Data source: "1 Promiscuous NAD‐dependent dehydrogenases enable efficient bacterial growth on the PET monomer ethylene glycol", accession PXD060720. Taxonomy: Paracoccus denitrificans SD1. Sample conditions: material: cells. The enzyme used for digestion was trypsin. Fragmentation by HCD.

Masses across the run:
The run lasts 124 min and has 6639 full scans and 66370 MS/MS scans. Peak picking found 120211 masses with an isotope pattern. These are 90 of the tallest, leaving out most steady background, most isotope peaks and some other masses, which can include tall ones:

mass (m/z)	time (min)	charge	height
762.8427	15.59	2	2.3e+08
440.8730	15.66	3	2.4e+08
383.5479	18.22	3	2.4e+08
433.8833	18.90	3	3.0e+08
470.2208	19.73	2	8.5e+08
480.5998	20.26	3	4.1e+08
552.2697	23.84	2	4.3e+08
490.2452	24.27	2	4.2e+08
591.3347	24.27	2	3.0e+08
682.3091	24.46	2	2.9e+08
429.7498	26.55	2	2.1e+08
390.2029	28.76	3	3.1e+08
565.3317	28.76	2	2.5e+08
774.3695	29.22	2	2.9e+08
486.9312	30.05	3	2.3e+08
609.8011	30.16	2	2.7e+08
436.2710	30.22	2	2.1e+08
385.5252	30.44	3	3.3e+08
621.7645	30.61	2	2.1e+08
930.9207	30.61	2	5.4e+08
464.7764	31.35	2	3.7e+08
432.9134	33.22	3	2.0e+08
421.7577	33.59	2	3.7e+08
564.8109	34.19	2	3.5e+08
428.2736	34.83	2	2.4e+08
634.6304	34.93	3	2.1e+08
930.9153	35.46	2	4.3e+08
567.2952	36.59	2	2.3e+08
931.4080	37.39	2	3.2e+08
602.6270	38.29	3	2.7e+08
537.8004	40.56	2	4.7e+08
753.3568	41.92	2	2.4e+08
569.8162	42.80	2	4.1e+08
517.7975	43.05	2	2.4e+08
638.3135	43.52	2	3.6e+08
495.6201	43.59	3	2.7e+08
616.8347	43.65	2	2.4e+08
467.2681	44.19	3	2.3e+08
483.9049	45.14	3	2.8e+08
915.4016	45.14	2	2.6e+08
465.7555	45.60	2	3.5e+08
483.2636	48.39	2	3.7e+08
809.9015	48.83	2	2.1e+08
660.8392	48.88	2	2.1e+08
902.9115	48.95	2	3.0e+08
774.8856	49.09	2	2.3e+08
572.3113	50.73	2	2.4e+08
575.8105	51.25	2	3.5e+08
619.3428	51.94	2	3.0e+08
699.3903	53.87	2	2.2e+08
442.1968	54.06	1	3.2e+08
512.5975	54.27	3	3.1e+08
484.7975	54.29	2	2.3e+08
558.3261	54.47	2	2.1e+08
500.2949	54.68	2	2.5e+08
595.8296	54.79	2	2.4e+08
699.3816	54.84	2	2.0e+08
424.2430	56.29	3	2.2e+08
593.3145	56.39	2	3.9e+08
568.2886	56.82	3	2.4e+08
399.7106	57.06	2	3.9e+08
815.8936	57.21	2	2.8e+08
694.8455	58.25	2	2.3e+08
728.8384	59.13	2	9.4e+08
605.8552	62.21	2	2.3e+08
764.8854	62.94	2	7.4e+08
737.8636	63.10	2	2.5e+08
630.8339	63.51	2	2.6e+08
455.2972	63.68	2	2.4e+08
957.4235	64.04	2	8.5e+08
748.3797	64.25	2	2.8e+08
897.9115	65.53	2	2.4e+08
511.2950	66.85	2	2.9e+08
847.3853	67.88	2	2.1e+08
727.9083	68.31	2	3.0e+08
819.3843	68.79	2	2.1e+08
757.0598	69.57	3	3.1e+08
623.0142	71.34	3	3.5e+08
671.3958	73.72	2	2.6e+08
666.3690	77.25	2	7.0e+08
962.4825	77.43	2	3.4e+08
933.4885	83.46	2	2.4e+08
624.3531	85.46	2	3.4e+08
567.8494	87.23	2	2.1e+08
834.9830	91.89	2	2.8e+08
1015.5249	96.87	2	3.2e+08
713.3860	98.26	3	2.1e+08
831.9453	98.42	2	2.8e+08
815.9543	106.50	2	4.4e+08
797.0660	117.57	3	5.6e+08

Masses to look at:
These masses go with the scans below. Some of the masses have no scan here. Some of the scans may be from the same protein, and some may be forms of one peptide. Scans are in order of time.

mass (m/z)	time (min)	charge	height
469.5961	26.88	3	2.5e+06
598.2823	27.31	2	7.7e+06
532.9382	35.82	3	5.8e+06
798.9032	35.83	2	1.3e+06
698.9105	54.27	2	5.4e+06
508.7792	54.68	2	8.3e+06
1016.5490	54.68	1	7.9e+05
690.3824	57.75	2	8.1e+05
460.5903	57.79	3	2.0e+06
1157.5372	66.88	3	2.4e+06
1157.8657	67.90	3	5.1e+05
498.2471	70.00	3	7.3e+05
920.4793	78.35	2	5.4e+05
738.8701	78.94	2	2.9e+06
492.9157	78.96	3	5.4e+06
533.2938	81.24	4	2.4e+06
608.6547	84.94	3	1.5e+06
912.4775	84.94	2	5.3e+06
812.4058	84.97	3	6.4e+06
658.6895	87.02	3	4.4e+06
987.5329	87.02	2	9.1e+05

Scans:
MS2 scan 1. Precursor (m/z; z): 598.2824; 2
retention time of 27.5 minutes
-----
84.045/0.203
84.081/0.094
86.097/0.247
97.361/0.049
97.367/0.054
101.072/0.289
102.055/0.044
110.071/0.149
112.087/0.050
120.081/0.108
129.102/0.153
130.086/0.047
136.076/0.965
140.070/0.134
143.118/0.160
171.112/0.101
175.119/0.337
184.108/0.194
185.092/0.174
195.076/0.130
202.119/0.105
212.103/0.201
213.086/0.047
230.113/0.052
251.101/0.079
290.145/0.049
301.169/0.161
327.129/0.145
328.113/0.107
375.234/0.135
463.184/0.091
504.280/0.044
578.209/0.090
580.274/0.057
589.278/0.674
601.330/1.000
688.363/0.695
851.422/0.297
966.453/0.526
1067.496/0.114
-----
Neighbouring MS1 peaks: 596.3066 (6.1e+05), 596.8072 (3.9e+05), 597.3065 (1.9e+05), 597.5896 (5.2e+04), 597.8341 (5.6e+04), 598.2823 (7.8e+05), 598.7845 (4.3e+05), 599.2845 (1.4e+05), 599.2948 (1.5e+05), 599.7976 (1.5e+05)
Potential peptides:
1) QTDYSPESLR (99%)
From: NAD-dependent epimerase/dehydratase (Pden_3553, A1B7X9)
Peaks accounted for: 84.045 = immonium E-H2O, 86.097 = immonium L/I, 101.072 = a_1, 102.055 = immonium E, 112.087 = immonium R-NH3, 136.076 = immonium Y, 175.119 = y_1, 185.092 = SP internal, 202.119 = a_2, 212.103 = b_2-H2O, 213.086 = b_2-NH3, 230.113 = b_2, 251.101 = YS internal, 301.169 = y_5++, 327.129 = b_3-H2O, 328.113 = b_3-NH3, 375.234 = y_3, 463.184 = DYSP internal, 504.280 = y_4, 578.209 = b_5-NH3, 589.278 = precursor-H2O++, 601.330 = y_5, 688.363 = y_6, 851.422 = y_7, 966.453 = y_8, 1067.496 = y_9

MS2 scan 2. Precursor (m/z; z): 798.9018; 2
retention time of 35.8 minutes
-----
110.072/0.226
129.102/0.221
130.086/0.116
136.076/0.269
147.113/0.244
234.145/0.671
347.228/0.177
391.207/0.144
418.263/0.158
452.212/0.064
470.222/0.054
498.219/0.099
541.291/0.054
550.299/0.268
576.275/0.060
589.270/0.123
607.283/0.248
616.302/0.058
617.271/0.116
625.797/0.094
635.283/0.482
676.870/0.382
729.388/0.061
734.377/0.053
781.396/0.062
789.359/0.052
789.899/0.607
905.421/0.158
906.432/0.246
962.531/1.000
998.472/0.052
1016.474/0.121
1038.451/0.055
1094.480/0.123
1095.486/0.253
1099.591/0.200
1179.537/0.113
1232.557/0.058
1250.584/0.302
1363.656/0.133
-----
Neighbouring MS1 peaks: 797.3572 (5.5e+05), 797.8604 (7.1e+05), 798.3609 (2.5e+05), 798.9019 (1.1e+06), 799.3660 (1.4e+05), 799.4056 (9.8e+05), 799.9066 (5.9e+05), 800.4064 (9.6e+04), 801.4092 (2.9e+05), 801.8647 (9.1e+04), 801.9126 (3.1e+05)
Potential peptides:
1) EDGPVHPVNAYALSK (99%)
From: NAD-dependent epimerase/dehydratase (Pden_3553, A1B7X9)
Peaks accounted for: 110.072 = immonium H, 129.102 = y_1-H2O, 130.086 = y_1-NH3, 136.076 = immonium Y, 147.113 = y_1, 234.145 = y_2, 347.228 = y_3, 391.207 = GPVH internal, 418.263 = y_4, 470.222 = a_5, 498.219 = b_5, 541.291 = y_10-H2O++, 550.299 = y_10++, 607.283 = a_6, 617.271 = b_6-H2O, 625.797 = b_12++, 635.283 = b_6, 676.870 = y_13++, 734.377 = y_14++, 789.899 = precursor-H2O++, 962.531 = y_9, 998.472 = b_10-H2O, 1016.474 = b_10, 1099.591 = y_10, 1179.537 = b_11, 1232.557 = b_12-H2O, 1250.584 = b_12, 1363.656 = b_13

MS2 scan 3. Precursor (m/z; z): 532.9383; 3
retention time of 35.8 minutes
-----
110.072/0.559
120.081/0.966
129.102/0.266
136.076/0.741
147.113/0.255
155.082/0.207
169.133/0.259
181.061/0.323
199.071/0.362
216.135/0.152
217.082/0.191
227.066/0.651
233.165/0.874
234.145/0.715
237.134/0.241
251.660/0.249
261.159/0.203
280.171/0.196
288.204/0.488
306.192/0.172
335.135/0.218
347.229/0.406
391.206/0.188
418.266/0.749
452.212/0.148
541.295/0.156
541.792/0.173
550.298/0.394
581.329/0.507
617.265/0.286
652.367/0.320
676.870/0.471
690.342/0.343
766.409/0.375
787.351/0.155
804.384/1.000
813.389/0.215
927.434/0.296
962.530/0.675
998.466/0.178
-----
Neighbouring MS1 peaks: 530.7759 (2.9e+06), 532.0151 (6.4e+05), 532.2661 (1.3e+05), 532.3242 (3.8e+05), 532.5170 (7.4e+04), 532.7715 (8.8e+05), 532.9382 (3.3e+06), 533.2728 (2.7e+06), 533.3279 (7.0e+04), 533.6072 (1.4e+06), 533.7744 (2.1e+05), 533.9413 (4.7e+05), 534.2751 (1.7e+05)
The same neutral mass as scan 2, in a different charge state and at about the same time. Recurring here: scan 2's y_1, y_2, y_3, y_4, y_9, y_10++ and y_13++.
Potential peptides:
1) EDGPVHPVNAYALSK (99%)
From: NAD-dependent epimerase/dehydratase (Pden_3553, A1B7X9)
Peaks accounted for: 110.072 = immonium H, 129.102 = y_1-H2O, 136.076 = immonium Y, 147.113 = y_1, 155.082 = GP internal, 216.135 = y_2-H2O, 217.082 = a_2, 227.066 = b_2-H2O, 234.145 = y_2, 237.134 = VH internal, 347.229 = y_3, 391.206 = GPVH internal, 418.266 = y_4, 541.295 = y_10-H2O++, 541.792 = y_10-H2O++ 13C, 550.298 = y_10++, 581.329 = y_5, 617.265 = b_6-H2O, 652.367 = y_6, 676.870 = y_13++, 766.409 = y_7, 813.389 = b_8-H2O, 927.434 = b_9-H2O, 962.530 = y_9, 998.466 = b_10-H2O

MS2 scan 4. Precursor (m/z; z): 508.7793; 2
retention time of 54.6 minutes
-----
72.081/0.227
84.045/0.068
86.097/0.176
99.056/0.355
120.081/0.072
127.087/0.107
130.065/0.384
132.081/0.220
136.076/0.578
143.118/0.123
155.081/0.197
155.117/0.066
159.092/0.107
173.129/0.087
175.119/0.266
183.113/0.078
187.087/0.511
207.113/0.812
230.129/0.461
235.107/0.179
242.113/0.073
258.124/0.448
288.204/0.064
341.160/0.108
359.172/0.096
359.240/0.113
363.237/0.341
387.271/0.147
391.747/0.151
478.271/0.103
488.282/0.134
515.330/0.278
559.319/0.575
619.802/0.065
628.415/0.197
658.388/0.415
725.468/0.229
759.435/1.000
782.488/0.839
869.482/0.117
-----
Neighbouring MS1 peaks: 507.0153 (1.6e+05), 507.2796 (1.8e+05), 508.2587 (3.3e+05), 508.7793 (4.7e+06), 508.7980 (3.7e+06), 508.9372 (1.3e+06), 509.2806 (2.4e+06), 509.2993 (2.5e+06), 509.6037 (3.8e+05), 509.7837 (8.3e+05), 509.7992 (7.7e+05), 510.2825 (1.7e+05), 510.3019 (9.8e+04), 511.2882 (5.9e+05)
Potential peptides:
1) AWTVAEIAR (99%)
From: NAD-dependent epimerase/dehydratase (Pden_3553, A1B7X9)
Peaks accounted for: 72.081 = immonium V, 84.045 = immonium E-H2O, 86.097 = immonium L/I, 159.092 = immonium W, 175.119 = y_1, 230.129 = a_2, 258.124 = b_2, 341.160 = b_3-H2O, 359.172 = b_3, 359.240 = y_3, 488.282 = y_4, 559.319 = y_5, 658.388 = y_6, 759.435 = y_7
Further peaks fit a co-eluting peptide: AYGPLQVIR/2 at m/z 508.80, with 235.107 = b_2, 288.204 = y_2, 387.271 = y_3, 515.330 = y_4, 628.415 = y_5, 725.468 = y_6, 782.488 = y_7

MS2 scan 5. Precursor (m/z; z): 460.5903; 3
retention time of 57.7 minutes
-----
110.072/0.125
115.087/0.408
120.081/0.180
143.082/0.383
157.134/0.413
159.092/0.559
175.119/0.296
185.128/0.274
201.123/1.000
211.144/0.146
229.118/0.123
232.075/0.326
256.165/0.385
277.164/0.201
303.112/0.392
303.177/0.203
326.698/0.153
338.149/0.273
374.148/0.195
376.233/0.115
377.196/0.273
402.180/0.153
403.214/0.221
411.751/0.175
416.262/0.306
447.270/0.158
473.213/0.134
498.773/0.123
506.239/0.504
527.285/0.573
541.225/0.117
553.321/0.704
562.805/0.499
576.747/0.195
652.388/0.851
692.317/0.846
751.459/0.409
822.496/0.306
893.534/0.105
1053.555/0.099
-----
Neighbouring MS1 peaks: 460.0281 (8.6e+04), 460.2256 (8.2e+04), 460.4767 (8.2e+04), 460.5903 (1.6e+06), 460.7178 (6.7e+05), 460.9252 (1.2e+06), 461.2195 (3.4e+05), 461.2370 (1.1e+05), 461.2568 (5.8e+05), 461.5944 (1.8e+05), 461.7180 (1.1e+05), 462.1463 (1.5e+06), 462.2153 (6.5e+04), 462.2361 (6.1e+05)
Potential peptides:
1) AALAGCAAVVHLAGR (90%)
From: NAD-dependent epimerase/dehydratase (Pden_3553, A1B7X9)
Peaks accounted for: 110.072 = immonium H, 115.087 = a_2, 143.082 = b_2, 157.134 = AL-CO internal, 175.119 = y_1, 185.128 = AL internal, 232.075 = AGC internal, 256.165 = b_3, 277.164 = y_5++, 303.112 = AGCA internal, 303.177 = y_3, 326.698 = y_6++, 376.233 = y_7++, 411.751 = y_8++, 416.262 = y_4, 447.270 = y_9++, 498.773 = y_10++, 527.285 = y_11++, 553.321 = y_5, 562.805 = y_12++, 652.388 = y_6, 751.459 = y_7, 822.496 = y_8, 893.534 = y_9, 1053.555 = y_11

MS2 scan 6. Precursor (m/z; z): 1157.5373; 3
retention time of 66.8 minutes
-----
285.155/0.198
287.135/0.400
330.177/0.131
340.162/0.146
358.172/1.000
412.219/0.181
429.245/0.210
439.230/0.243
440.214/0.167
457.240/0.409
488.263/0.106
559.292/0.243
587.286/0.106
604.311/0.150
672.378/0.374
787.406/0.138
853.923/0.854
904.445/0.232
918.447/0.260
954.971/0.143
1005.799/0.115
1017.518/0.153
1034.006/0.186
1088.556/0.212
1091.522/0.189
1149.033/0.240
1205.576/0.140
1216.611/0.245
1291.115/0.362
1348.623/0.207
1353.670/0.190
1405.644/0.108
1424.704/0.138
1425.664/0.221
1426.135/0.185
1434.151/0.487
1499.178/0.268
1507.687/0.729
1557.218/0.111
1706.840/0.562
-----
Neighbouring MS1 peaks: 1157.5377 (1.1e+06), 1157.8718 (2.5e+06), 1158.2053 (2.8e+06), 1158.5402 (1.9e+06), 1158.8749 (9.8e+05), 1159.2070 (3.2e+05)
Potential peptides:
1) TANAVFGNDGNLDDSATTPGQAHQAVMDLAQANR (99%)
From: NAD-dependent epimerase/dehydratase (Pden_3553, A1B7X9)
Peaks accounted for: 285.155 = NAV internal, 287.135 = b_3, 330.177 = a_4, 340.162 = b_4-H2O, 358.172 = b_4, 429.245 = a_5, 439.230 = b_5-H2O, 440.214 = b_5-NH3, 457.240 = b_5, 488.263 = y_4, 559.292 = y_5, 587.286 = b_6-NH3, 604.311 = b_6, 672.378 = y_6, 787.406 = y_7, 853.923 = y_16++, 904.445 = y_17++, 918.447 = y_8, 954.971 = y_18++, 1017.518 = y_9, 1034.006 = y_20++, 1088.556 = y_10, 1091.522 = y_21++, 1149.033 = y_22++, 1205.576 = y_23++, 1216.611 = y_11, 1291.115 = y_25++, 1348.623 = y_26++, 1353.670 = y_12, 1405.644 = y_27++, 1424.704 = y_13, 1434.151 = y_28++, 1499.178 = y_29-NH3++, 1507.687 = y_29++, 1557.218 = y_30++, 1706.840 = y_16

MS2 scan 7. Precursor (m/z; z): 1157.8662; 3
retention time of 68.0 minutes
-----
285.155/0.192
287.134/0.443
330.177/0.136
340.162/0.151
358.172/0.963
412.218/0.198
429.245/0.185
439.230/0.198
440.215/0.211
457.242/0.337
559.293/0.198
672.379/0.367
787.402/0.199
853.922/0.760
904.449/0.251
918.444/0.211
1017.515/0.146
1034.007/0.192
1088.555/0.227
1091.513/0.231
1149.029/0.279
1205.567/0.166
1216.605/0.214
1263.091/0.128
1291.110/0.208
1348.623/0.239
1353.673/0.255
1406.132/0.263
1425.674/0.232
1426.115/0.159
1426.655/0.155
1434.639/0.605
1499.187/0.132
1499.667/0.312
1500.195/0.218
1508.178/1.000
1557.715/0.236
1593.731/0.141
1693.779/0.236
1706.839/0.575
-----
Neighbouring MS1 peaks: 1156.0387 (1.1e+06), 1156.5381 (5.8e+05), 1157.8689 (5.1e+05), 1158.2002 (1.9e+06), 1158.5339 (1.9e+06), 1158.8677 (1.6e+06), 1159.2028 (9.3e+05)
Compared with scan 6, the neutral mass is about 0.99 Da heavier. Recurring here: scan 6's y_16++, y_17++, y_20++, y_21++, y_22++, y_23++, y_25++ and y_26++. Moved by the same mass, divided by the ion's charge: that scan's y_27++ to 1406.132, y_28++ to 1434.639, y_29++ to 1508.178, y_30++ to 1557.715.
Potential peptides:
1) TANAVFGN(+0.98)DGNLDDSATTPGQAHQAVMDLAQANR (90%)
2) TANAVFGNDGN(+0.98)LDDSATTPGQAHQAVMDLAQANR (5%)
From: NAD-dependent epimerase/dehydratase (Pden_3553, A1B7X9)
Fragments explained for the first candidate: 285.155 = NAV internal, 287.134 = b_3, 330.177 = a_4, 340.162 = b_4-H2O, 358.172 = b_4, 429.245 = a_5, 439.230 = b_5-H2O, 440.215 = b_5-NH3, 457.242 = b_5, 559.293 = y_5, 672.379 = y_6, 787.402 = y_7, 853.922 = y_16++, 904.449 = y_17++, 918.444 = y_8, 1017.515 = y_9, 1034.007 = y_20++, 1088.555 = y_10, 1091.513 = y_21++, 1149.029 = y_22++, 1205.567 = y_23++, 1216.605 = y_11, 1291.110 = y_25++, 1348.623 = y_26++, 1353.673 = y_12, 1406.132 = y_27++, 1426.115 = y_28-NH3++, 1434.639 = y_28++, 1499.187 = y_29-H2O++, 1499.667 = y_29-NH3++, 1508.178 = y_29++, 1557.715 = y_30++, 1706.839 = y_16

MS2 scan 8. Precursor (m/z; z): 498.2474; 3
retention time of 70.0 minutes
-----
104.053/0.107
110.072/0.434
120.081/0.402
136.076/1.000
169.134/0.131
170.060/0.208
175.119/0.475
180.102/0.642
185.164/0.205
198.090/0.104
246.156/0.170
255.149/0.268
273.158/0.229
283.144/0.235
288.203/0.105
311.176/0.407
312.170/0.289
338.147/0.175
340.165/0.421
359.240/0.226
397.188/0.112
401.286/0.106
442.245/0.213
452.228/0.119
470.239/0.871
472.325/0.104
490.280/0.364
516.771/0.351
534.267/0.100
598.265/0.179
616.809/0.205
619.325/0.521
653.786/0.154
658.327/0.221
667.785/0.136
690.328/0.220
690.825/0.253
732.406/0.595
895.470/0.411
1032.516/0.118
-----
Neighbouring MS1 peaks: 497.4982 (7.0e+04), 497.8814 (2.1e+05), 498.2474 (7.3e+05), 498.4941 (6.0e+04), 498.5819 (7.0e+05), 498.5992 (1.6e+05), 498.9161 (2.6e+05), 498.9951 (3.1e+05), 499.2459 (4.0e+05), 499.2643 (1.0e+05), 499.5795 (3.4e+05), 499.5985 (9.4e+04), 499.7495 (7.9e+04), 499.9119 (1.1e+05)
Potential peptides:
1) LM(+15.99)AEHYLEMLAR (99%)
From: NAD-dependent epimerase/dehydratase (Pden_3553, A1B7X9)
Peaks accounted for: 104.053 = immonium M, 110.072 = immonium H, 136.076 = immonium Y, 175.119 = y_1, 246.156 = y_2, 338.147 = AEH internal, 359.240 = y_3, 490.280 = y_4, 516.771 = y_8++, 534.267 = b_5-CH4SO, 598.265 = b_5, 616.809 = y_10++, 619.325 = y_5, 658.327 = y_11-CH4SO++, 690.328 = y_11++, 690.825 = y_11++ 13C, 732.406 = y_6, 895.470 = y_7

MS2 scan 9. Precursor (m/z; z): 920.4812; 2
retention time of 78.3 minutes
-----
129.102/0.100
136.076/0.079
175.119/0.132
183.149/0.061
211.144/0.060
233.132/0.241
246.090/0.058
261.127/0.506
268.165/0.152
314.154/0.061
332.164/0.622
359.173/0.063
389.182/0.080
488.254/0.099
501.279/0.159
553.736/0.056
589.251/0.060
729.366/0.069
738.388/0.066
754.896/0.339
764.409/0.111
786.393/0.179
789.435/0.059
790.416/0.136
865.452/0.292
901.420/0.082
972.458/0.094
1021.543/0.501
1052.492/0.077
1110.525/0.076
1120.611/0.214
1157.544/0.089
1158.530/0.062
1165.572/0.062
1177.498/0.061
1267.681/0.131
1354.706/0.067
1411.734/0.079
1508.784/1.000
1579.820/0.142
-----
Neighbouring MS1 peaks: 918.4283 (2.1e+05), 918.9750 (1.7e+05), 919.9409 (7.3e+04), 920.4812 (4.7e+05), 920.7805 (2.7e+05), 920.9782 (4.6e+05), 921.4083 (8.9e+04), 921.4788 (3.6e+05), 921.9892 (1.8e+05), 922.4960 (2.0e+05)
Potential peptides:
1) M(+15.99)IAPGSFVGVTGASGFIGR (90%)
From: NAD-dependent epimerase/dehydratase (Pden_3553, A1B7X9)
Peaks accounted for: 175.119 = y_1, 233.132 = a_2, 261.127 = b_2, 268.165 = b_3-CH4SO, 314.154 = b_3-H2O, 332.164 = b_3, 389.182 = PGSF internal, 488.254 = PGSFV internal, 754.896 = y_16++, 764.409 = y_8, 790.416 = y_17++, 865.452 = y_9, 1021.543 = y_11, 1120.611 = y_12, 1267.681 = y_13, 1354.706 = y_14, 1411.734 = y_15, 1508.784 = y_16, 1579.820 = y_17

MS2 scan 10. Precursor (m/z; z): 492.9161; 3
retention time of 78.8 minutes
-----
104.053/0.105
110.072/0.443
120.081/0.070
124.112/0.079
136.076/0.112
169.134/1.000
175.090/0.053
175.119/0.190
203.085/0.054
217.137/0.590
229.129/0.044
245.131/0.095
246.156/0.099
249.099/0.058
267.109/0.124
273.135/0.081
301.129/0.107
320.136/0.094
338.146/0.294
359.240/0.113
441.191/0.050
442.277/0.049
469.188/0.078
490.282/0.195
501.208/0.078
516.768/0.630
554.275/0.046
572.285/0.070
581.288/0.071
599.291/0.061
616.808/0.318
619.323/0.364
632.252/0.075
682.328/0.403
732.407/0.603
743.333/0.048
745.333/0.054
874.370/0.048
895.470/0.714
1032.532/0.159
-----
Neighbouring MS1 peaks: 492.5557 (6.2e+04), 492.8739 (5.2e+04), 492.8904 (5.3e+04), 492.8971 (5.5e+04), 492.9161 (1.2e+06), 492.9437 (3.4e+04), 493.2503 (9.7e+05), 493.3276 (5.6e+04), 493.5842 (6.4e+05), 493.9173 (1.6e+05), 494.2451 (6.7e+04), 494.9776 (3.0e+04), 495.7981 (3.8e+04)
Compared with scan 8, this peptide measures about 15.99 Da lighter. The peaks in common include that scan's y_2, y_3, y_4, y_5, y_6, y_7, y_8++ and y_10++. Shifted by that mass, divided by the ion's charge: that scan's y_11++ to 682.328.
Potential peptides:
1) LMAEHYLEMLAR (99%)
From: NAD-dependent epimerase/dehydratase (Pden_3553, A1B7X9)
Peaks accounted for: 104.053 = immonium M, 110.072 = immonium H, 136.076 = immonium Y, 175.090 = MA-CO internal, 175.119 = y_1, 203.085 = MA internal, 217.137 = a_2, 229.129 = y_2-NH3, 245.131 = b_2, 246.156 = y_2, 249.099 = EH-H2O internal, 267.109 = EH internal, 273.135 = HY-CO internal, 301.129 = HY internal, 320.136 = AEH-H2O internal, 338.146 = AEH internal, 359.240 = y_3, 469.188 = MAEH internal, 490.282 = y_4, 501.208 = AEHY internal, 516.768 = y_8++, 572.285 = y_9-H2O++, 581.288 = y_9++, 616.808 = y_10++, 619.323 = y_5, 682.328 = y_11++, 732.407 = y_6, 745.333 = b_6, 895.470 = y_7, 1032.532 = y_8

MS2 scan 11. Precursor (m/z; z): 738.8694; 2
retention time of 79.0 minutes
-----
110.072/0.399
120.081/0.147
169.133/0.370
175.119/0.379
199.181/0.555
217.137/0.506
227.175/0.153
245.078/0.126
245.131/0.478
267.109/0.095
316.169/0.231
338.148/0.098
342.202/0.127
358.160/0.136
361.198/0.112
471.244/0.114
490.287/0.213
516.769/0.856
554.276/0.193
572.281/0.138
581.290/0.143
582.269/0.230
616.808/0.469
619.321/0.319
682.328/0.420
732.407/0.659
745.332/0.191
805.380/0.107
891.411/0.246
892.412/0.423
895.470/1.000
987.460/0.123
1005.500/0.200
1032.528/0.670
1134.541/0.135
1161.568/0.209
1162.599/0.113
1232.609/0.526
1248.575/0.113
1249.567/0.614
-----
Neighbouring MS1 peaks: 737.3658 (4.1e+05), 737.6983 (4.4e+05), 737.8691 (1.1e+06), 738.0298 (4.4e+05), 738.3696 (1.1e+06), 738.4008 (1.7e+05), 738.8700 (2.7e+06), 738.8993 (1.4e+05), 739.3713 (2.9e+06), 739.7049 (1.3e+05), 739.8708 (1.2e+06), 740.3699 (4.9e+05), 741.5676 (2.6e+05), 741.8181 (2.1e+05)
Same neutral mass as scan 10, at another charge and at about the same time. Shared peaks include that scan's y_5, y_6, y_7, y_8, y_8++, y_9++, y_10++ and y_11++.
Potential peptides:
1) LMAEHYLEMLAR (99%)
From: NAD-dependent epimerase/dehydratase (Pden_3553, A1B7X9)
Peaks accounted for: 110.072 = immonium H, 175.119 = y_1, 217.137 = a_2, 245.131 = b_2, 267.109 = EH internal, 316.169 = b_3, 338.148 = AEH internal, 516.769 = y_8++, 554.276 = a_5, 572.281 = y_9-H2O++, 581.290 = y_9++, 582.269 = b_5, 616.808 = y_10++, 619.321 = y_5, 682.328 = y_11++, 732.407 = y_6, 745.332 = b_6, 895.470 = y_7, 987.460 = b_8, 1032.528 = y_8, 1161.568 = y_9, 1232.609 = y_10

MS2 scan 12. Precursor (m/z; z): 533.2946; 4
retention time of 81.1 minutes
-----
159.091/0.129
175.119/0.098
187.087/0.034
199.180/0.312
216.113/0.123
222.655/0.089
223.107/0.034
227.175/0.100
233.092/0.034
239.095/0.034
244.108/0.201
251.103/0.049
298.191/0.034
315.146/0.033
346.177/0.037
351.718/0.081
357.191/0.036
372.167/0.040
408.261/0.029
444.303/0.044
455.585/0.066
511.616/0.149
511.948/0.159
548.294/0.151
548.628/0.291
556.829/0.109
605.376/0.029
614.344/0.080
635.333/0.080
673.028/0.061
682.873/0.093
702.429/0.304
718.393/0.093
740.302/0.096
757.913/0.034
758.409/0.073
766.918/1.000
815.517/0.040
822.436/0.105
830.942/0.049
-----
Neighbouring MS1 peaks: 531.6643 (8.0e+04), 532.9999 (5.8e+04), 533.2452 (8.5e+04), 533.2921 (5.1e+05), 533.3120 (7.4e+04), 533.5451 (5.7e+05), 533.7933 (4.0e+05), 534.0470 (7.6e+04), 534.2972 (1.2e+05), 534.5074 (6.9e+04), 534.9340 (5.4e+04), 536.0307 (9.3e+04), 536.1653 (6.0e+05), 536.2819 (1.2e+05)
Potential peptides:
1) ILGWQPAHDLQAGLADLRR (99%)
From: NAD-dependent epimerase/dehydratase (Pden_3553, A1B7X9)
Peaks accounted for: 159.091 = immonium W, 175.119 = y_1, 199.180 = a_2, 216.113 = GW-CO internal, 222.655 = y_3++, 227.175 = b_2, 244.108 = GW internal, 315.146 = WQ internal, 357.191 = LGW internal, 372.167 = GWQ internal, 444.303 = y_3, 455.585 = y_12+++, 511.616 = y_14+++, 511.948 = y_14+++ 13C, 556.829 = y_10++, 614.344 = y_11++, 635.333 = y_17+++, 673.028 = y_18+++, 682.873 = y_12++, 718.393 = y_13++, 757.913 = y_14-H2O++, 758.409 = y_14-NH3++, 766.918 = y_14++, 822.436 = y_15-NH3++, 830.942 = y_15++

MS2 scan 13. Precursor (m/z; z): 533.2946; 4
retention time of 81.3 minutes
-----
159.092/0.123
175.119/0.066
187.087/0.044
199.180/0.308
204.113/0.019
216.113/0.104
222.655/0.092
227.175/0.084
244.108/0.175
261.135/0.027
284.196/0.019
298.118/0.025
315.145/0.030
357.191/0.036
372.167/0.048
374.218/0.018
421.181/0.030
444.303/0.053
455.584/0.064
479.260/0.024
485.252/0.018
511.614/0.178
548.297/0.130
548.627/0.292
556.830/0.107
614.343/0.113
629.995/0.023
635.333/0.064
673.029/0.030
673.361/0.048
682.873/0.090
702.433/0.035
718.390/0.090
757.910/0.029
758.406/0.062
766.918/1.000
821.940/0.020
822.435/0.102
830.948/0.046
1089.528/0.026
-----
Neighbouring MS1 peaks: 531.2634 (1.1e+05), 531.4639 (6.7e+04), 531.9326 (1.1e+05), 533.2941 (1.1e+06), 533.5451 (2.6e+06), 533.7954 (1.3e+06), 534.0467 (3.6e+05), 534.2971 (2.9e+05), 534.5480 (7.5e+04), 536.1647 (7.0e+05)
Same precursor as scan 12 and at about the same time. The peaks in common include that scan's y_12++, y_12+++, y_13++, y_14++, y_14+++, y_15++, y_17+++ and y_18+++.
Potential peptides:
1) ILGWQPAHDLQAGLADLRR (99%)
From: NAD-dependent epimerase/dehydratase (Pden_3553, A1B7X9)
Peaks accounted for: 159.092 = immonium W, 175.119 = y_1, 199.180 = a_2, 216.113 = GW-CO internal, 222.655 = y_3++, 227.175 = b_2, 244.108 = GW internal, 284.196 = b_3, 315.145 = WQ internal, 357.191 = LGW internal, 372.167 = GWQ internal, 421.181 = PAHD internal, 444.303 = y_3, 455.584 = y_12+++, 479.260 = y_13+++, 485.252 = LGWQ internal, 511.614 = y_14+++, 556.830 = y_10++, 614.343 = y_11++, 635.333 = y_17+++, 673.029 = y_18+++, 673.361 = y_18+++ 13C, 682.873 = y_12++, 718.390 = y_13++, 757.910 = y_14-H2O++, 758.406 = y_14-NH3++, 766.918 = y_14++, 821.940 = y_15-H2O++, 822.435 = y_15-NH3++, 830.948 = y_15++

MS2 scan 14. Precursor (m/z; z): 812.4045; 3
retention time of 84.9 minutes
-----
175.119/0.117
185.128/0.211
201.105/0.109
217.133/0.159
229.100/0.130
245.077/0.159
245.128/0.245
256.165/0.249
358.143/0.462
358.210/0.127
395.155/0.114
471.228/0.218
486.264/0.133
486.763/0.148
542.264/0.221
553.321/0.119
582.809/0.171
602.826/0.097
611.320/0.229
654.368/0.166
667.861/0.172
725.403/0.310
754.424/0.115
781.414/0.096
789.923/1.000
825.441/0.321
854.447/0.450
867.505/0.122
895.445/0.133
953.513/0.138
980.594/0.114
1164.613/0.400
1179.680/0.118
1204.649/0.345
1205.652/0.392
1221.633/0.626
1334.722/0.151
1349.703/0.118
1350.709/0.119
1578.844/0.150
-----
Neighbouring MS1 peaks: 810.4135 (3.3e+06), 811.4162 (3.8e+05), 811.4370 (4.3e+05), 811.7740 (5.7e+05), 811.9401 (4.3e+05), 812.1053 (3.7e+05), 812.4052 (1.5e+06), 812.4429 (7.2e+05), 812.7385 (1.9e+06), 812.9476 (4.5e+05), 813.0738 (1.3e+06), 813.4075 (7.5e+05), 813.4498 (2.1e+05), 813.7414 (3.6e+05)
Potential peptides:
1) EDAPMELAPFLGPNVEATGHLAR (99%)
From: NAD-dependent epimerase/dehydratase (Pden_3553, A1B7X9)
Peaks accounted for: 175.119 = y_1, 185.128 = LA internal, 201.105 = PM-CO internal, 217.133 = PF-CO internal, 229.100 = PM internal, 245.077 = b_2, 245.128 = PF internal, 358.143 = PME internal, 358.210 = PFL internal, 395.155 = b_4-H2O, 471.228 = PMEL internal, 542.264 = PMELA internal, 553.321 = y_5, 582.809 = y_11++, 611.320 = y_12++, 654.368 = y_6, 667.861 = y_13++, 725.403 = y_7, 781.414 = y_15-NH3++, 789.923 = y_15++, 825.441 = y_16++, 854.447 = y_8, 953.513 = y_9, 1164.613 = y_11, 1221.633 = y_12, 1334.722 = y_13, 1578.844 = y_15

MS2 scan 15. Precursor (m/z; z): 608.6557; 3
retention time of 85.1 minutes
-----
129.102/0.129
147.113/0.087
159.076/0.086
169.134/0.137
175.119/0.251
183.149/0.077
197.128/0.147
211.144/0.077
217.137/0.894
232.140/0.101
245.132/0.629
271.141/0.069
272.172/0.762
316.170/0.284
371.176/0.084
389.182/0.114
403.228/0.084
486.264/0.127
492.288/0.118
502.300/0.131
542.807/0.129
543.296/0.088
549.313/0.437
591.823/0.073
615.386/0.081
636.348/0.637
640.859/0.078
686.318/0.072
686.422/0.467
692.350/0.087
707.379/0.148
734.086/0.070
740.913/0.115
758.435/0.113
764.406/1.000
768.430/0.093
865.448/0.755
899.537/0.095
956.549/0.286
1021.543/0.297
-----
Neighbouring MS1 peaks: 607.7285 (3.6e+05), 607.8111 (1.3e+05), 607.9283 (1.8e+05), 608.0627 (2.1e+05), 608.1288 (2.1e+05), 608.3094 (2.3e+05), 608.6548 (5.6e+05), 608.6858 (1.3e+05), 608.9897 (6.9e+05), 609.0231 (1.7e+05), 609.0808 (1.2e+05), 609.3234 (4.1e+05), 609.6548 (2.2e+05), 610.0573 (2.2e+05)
Relative to scan 9, the neutral mass is about 16.00 Da lighter. Shared peaks include that scan's y_1, y_8, y_9 and y_11. Shifted by that mass: that scan's b_3 to 316.170.
Potential peptides:
1) MIAPGSFVGVTGASGFIGR (99%)
From: NAD-dependent epimerase/dehydratase (Pden_3553, A1B7X9)
Peaks accounted for: 159.076 = TG internal, 175.119 = y_1, 217.137 = a_2, 232.140 = y_2, 245.132 = b_2, 316.170 = b_3, 389.182 = PGSF internal, 492.288 = y_4, 549.313 = y_5, 636.348 = y_6, 707.379 = y_7, 764.406 = y_8, 865.448 = y_9, 1021.543 = y_11

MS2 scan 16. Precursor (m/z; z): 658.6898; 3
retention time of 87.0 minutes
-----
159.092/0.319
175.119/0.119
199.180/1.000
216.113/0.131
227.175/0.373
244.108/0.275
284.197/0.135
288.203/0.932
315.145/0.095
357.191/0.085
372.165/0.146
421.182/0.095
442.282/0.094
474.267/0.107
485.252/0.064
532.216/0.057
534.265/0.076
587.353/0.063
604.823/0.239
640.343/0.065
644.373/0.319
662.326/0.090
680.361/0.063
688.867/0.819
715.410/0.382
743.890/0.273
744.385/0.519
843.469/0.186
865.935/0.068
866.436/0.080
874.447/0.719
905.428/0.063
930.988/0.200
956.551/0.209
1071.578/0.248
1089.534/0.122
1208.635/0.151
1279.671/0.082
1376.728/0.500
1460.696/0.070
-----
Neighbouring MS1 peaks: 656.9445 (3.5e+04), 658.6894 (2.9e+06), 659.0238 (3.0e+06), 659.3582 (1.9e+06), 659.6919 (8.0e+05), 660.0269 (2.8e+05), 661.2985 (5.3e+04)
Relative to scan 12, this peptide measures about 156.10 Da lighter. Shared peaks include that scan's b_2 and y_1. Shifted by that mass, divided by the ion's charge: that scan's y_3 to 288.203 (y_2 here), y_12++ to 604.823 (y_11++ here), y_13++ to 640.343 (y_12++ here), y_14++ to 688.867 (y_13++ here).
Potential peptides:
1) ILGWQPAHDLQAGLADLR (99%)
From: NAD-dependent epimerase/dehydratase (Pden_3553, A1B7X9)
Peaks accounted for: 159.092 = immonium W, 175.119 = y_1, 199.180 = a_2, 216.113 = GW-CO internal, 227.175 = b_2, 244.108 = GW internal, 284.197 = b_3, 288.203 = y_2, 315.145 = WQ internal, 357.191 = LGW internal, 372.165 = GWQ internal, 421.182 = PAHD internal, 474.267 = y_4, 485.252 = LGWQ internal, 534.265 = PAHDL internal, 587.353 = y_5, 604.823 = y_11++, 640.343 = y_12++, 644.373 = y_6, 662.326 = PAHDLQ internal, 688.867 = y_13++, 715.410 = y_7, 743.890 = y_14-H2O++, 744.385 = y_14-NH3++, 843.469 = y_8, 865.935 = y_16-NH3++, 866.436 = y_16-NH3++ 13C, 874.447 = y_16++, 930.988 = y_17++, 956.551 = y_9, 1071.578 = y_10, 1208.635 = y_11, 1279.671 = y_12, 1376.728 = y_13

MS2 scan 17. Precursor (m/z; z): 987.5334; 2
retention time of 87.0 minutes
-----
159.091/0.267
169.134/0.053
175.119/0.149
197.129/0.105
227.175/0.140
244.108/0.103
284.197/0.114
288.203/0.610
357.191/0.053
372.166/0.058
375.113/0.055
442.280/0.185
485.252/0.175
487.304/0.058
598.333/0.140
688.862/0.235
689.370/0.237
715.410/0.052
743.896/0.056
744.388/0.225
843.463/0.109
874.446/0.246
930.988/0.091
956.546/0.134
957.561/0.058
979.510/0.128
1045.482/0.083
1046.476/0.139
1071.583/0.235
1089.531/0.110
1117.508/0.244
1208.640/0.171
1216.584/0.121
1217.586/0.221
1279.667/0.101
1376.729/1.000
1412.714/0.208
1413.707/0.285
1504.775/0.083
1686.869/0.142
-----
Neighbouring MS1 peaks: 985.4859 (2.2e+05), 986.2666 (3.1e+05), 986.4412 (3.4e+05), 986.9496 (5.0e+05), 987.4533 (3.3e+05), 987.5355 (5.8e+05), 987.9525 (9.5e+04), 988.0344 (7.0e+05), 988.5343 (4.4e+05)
Same neutral mass as scan 16, in a different charge state and at about the same time. Shared peaks include that scan's y_9, y_10, y_11, y_12, y_13, y_13++, y_16++ and y_17++.
Potential peptides:
1) ILGWQPAHDLQAGLADLR (99%)
From: NAD-dependent epimerase/dehydratase (Pden_3553, A1B7X9)
Peaks accounted for: 159.091 = immonium W, 175.119 = y_1, 227.175 = b_2, 244.108 = GW internal, 284.197 = b_3, 288.203 = y_2, 357.191 = LGW internal, 372.166 = GWQ internal, 485.252 = LGWQ internal, 598.333 = b_5, 688.862 = y_13++, 689.370 = y_13++ 13C, 715.410 = y_7, 743.896 = y_14-H2O++, 744.388 = y_14-NH3++, 843.463 = y_8, 874.446 = y_16++, 930.988 = y_17++, 956.546 = y_9, 1071.583 = y_10, 1208.640 = y_11, 1279.667 = y_12, 1376.729 = y_13, 1504.775 = y_14, 1686.869 = b_16

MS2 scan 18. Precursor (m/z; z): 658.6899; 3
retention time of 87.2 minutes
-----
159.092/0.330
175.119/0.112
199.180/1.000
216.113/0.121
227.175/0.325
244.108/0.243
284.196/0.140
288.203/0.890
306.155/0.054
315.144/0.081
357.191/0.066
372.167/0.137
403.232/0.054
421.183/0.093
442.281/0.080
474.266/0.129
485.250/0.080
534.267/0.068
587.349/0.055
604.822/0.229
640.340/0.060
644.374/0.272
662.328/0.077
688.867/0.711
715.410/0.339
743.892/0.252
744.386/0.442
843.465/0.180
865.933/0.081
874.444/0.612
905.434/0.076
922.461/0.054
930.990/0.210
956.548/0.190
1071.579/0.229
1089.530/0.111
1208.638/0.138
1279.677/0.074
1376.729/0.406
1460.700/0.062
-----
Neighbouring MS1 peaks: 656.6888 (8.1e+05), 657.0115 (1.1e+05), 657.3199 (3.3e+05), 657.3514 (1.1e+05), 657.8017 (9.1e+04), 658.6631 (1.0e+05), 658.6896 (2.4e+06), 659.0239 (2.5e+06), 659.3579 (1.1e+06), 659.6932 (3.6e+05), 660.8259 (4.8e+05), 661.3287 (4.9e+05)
The same precursor as scan 16 and at about the same time. Recurring here: that scan's y_11, y_11++, y_12, y_12++, y_13, y_13++, y_16++ and y_17++.
Potential peptides:
1) ILGWQPAHDLQAGLADLR (99%)
From: NAD-dependent epimerase/dehydratase (Pden_3553, A1B7X9)
Peaks accounted for: 159.092 = immonium W, 175.119 = y_1, 199.180 = a_2, 216.113 = GW-CO internal, 227.175 = b_2, 244.108 = GW internal, 284.196 = b_3, 288.203 = y_2, 306.155 = PAH internal, 315.144 = WQ internal, 357.191 = LGW internal, 372.167 = GWQ internal, 403.232 = y_3, 421.183 = PAHD internal, 474.266 = y_4, 485.250 = LGWQ internal, 534.267 = PAHDL internal, 587.349 = y_5, 604.822 = y_11++, 640.340 = y_12++, 644.374 = y_6, 662.328 = PAHDLQ internal, 688.867 = y_13++, 715.410 = y_7, 743.892 = y_14-H2O++, 744.386 = y_14-NH3++, 843.465 = y_8, 865.933 = y_16-NH3++, 874.444 = y_16++, 930.990 = y_17++, 956.548 = y_9, 1071.579 = y_10, 1208.638 = y_11, 1279.677 = y_12, 1376.729 = y_13

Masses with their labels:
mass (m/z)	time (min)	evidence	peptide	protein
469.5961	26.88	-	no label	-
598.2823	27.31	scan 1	QTDYSPESLR	NAD-dependent epimerase/dehydratase (A1B7X9)
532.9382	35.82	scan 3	EDGPVHPVNAYALSK	NAD-dependent epimerase/dehydratase (A1B7X9)
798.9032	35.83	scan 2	EDGPVHPVNAYALSK	NAD-dependent epimerase/dehydratase (A1B7X9)
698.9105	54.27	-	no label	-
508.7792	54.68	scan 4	AWTVAEIAR	NAD-dependent epimerase/dehydratase (A1B7X9)
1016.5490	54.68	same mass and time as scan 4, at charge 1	AWTVAEIAR	NAD-dependent epimerase/dehydratase (A1B7X9)
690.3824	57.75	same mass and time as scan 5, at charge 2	AALAGCAAVVHLAGR	NAD-dependent epimerase/dehydratase (A1B7X9)
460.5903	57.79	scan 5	AALAGCAAVVHLAGR	NAD-dependent epimerase/dehydratase (A1B7X9)
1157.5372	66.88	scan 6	TANAVFGNDGNLDDSATTPGQAHQAVMDLAQANR	NAD-dependent epimerase/dehydratase (A1B7X9)
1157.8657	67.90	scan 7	TANAVFGN(+0.98)DGNLDDSATTPGQAHQAVMDLAQANR (site uncertain)	NAD-dependent epimerase/dehydratase (A1B7X9)
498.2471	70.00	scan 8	LM(+15.99)AEHYLEMLAR	NAD-dependent epimerase/dehydratase (A1B7X9)
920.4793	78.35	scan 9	M(+15.99)IAPGSFVGVTGASGFIGR	NAD-dependent epimerase/dehydratase (A1B7X9)
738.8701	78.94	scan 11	LMAEHYLEMLAR	NAD-dependent epimerase/dehydratase (A1B7X9)
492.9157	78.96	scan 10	LMAEHYLEMLAR	NAD-dependent epimerase/dehydratase (A1B7X9)
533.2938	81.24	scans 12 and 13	ILGWQPAHDLQAGLADLRR	NAD-dependent epimerase/dehydratase (A1B7X9)
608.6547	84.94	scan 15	MIAPGSFVGVTGASGFIGR	NAD-dependent epimerase/dehydratase (A1B7X9)
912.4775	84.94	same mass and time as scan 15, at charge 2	MIAPGSFVGVTGASGFIGR	NAD-dependent epimerase/dehydratase (A1B7X9)
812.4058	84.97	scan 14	EDAPMELAPFLGPNVEATGHLAR	NAD-dependent epimerase/dehydratase (A1B7X9)
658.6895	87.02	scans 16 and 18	ILGWQPAHDLQAGLADLR	NAD-dependent epimerase/dehydratase (A1B7X9)
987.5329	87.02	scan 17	ILGWQPAHDLQAGLADLR	NAD-dependent epimerase/dehydratase (A1B7X9)

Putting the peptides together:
- Scans 1, 2, 3, 4, 5, 6, 7, 8, 9, 10, 11, 12, 13, 14, 15, 16, 17 and 18: 10 peptides of NAD-dependent epimerase/dehydratase (Pden_3553, A1B7X9). These scans cover residues 1-19, 44-68, 73-95, 124-150 and 232-293 of its 302 residues.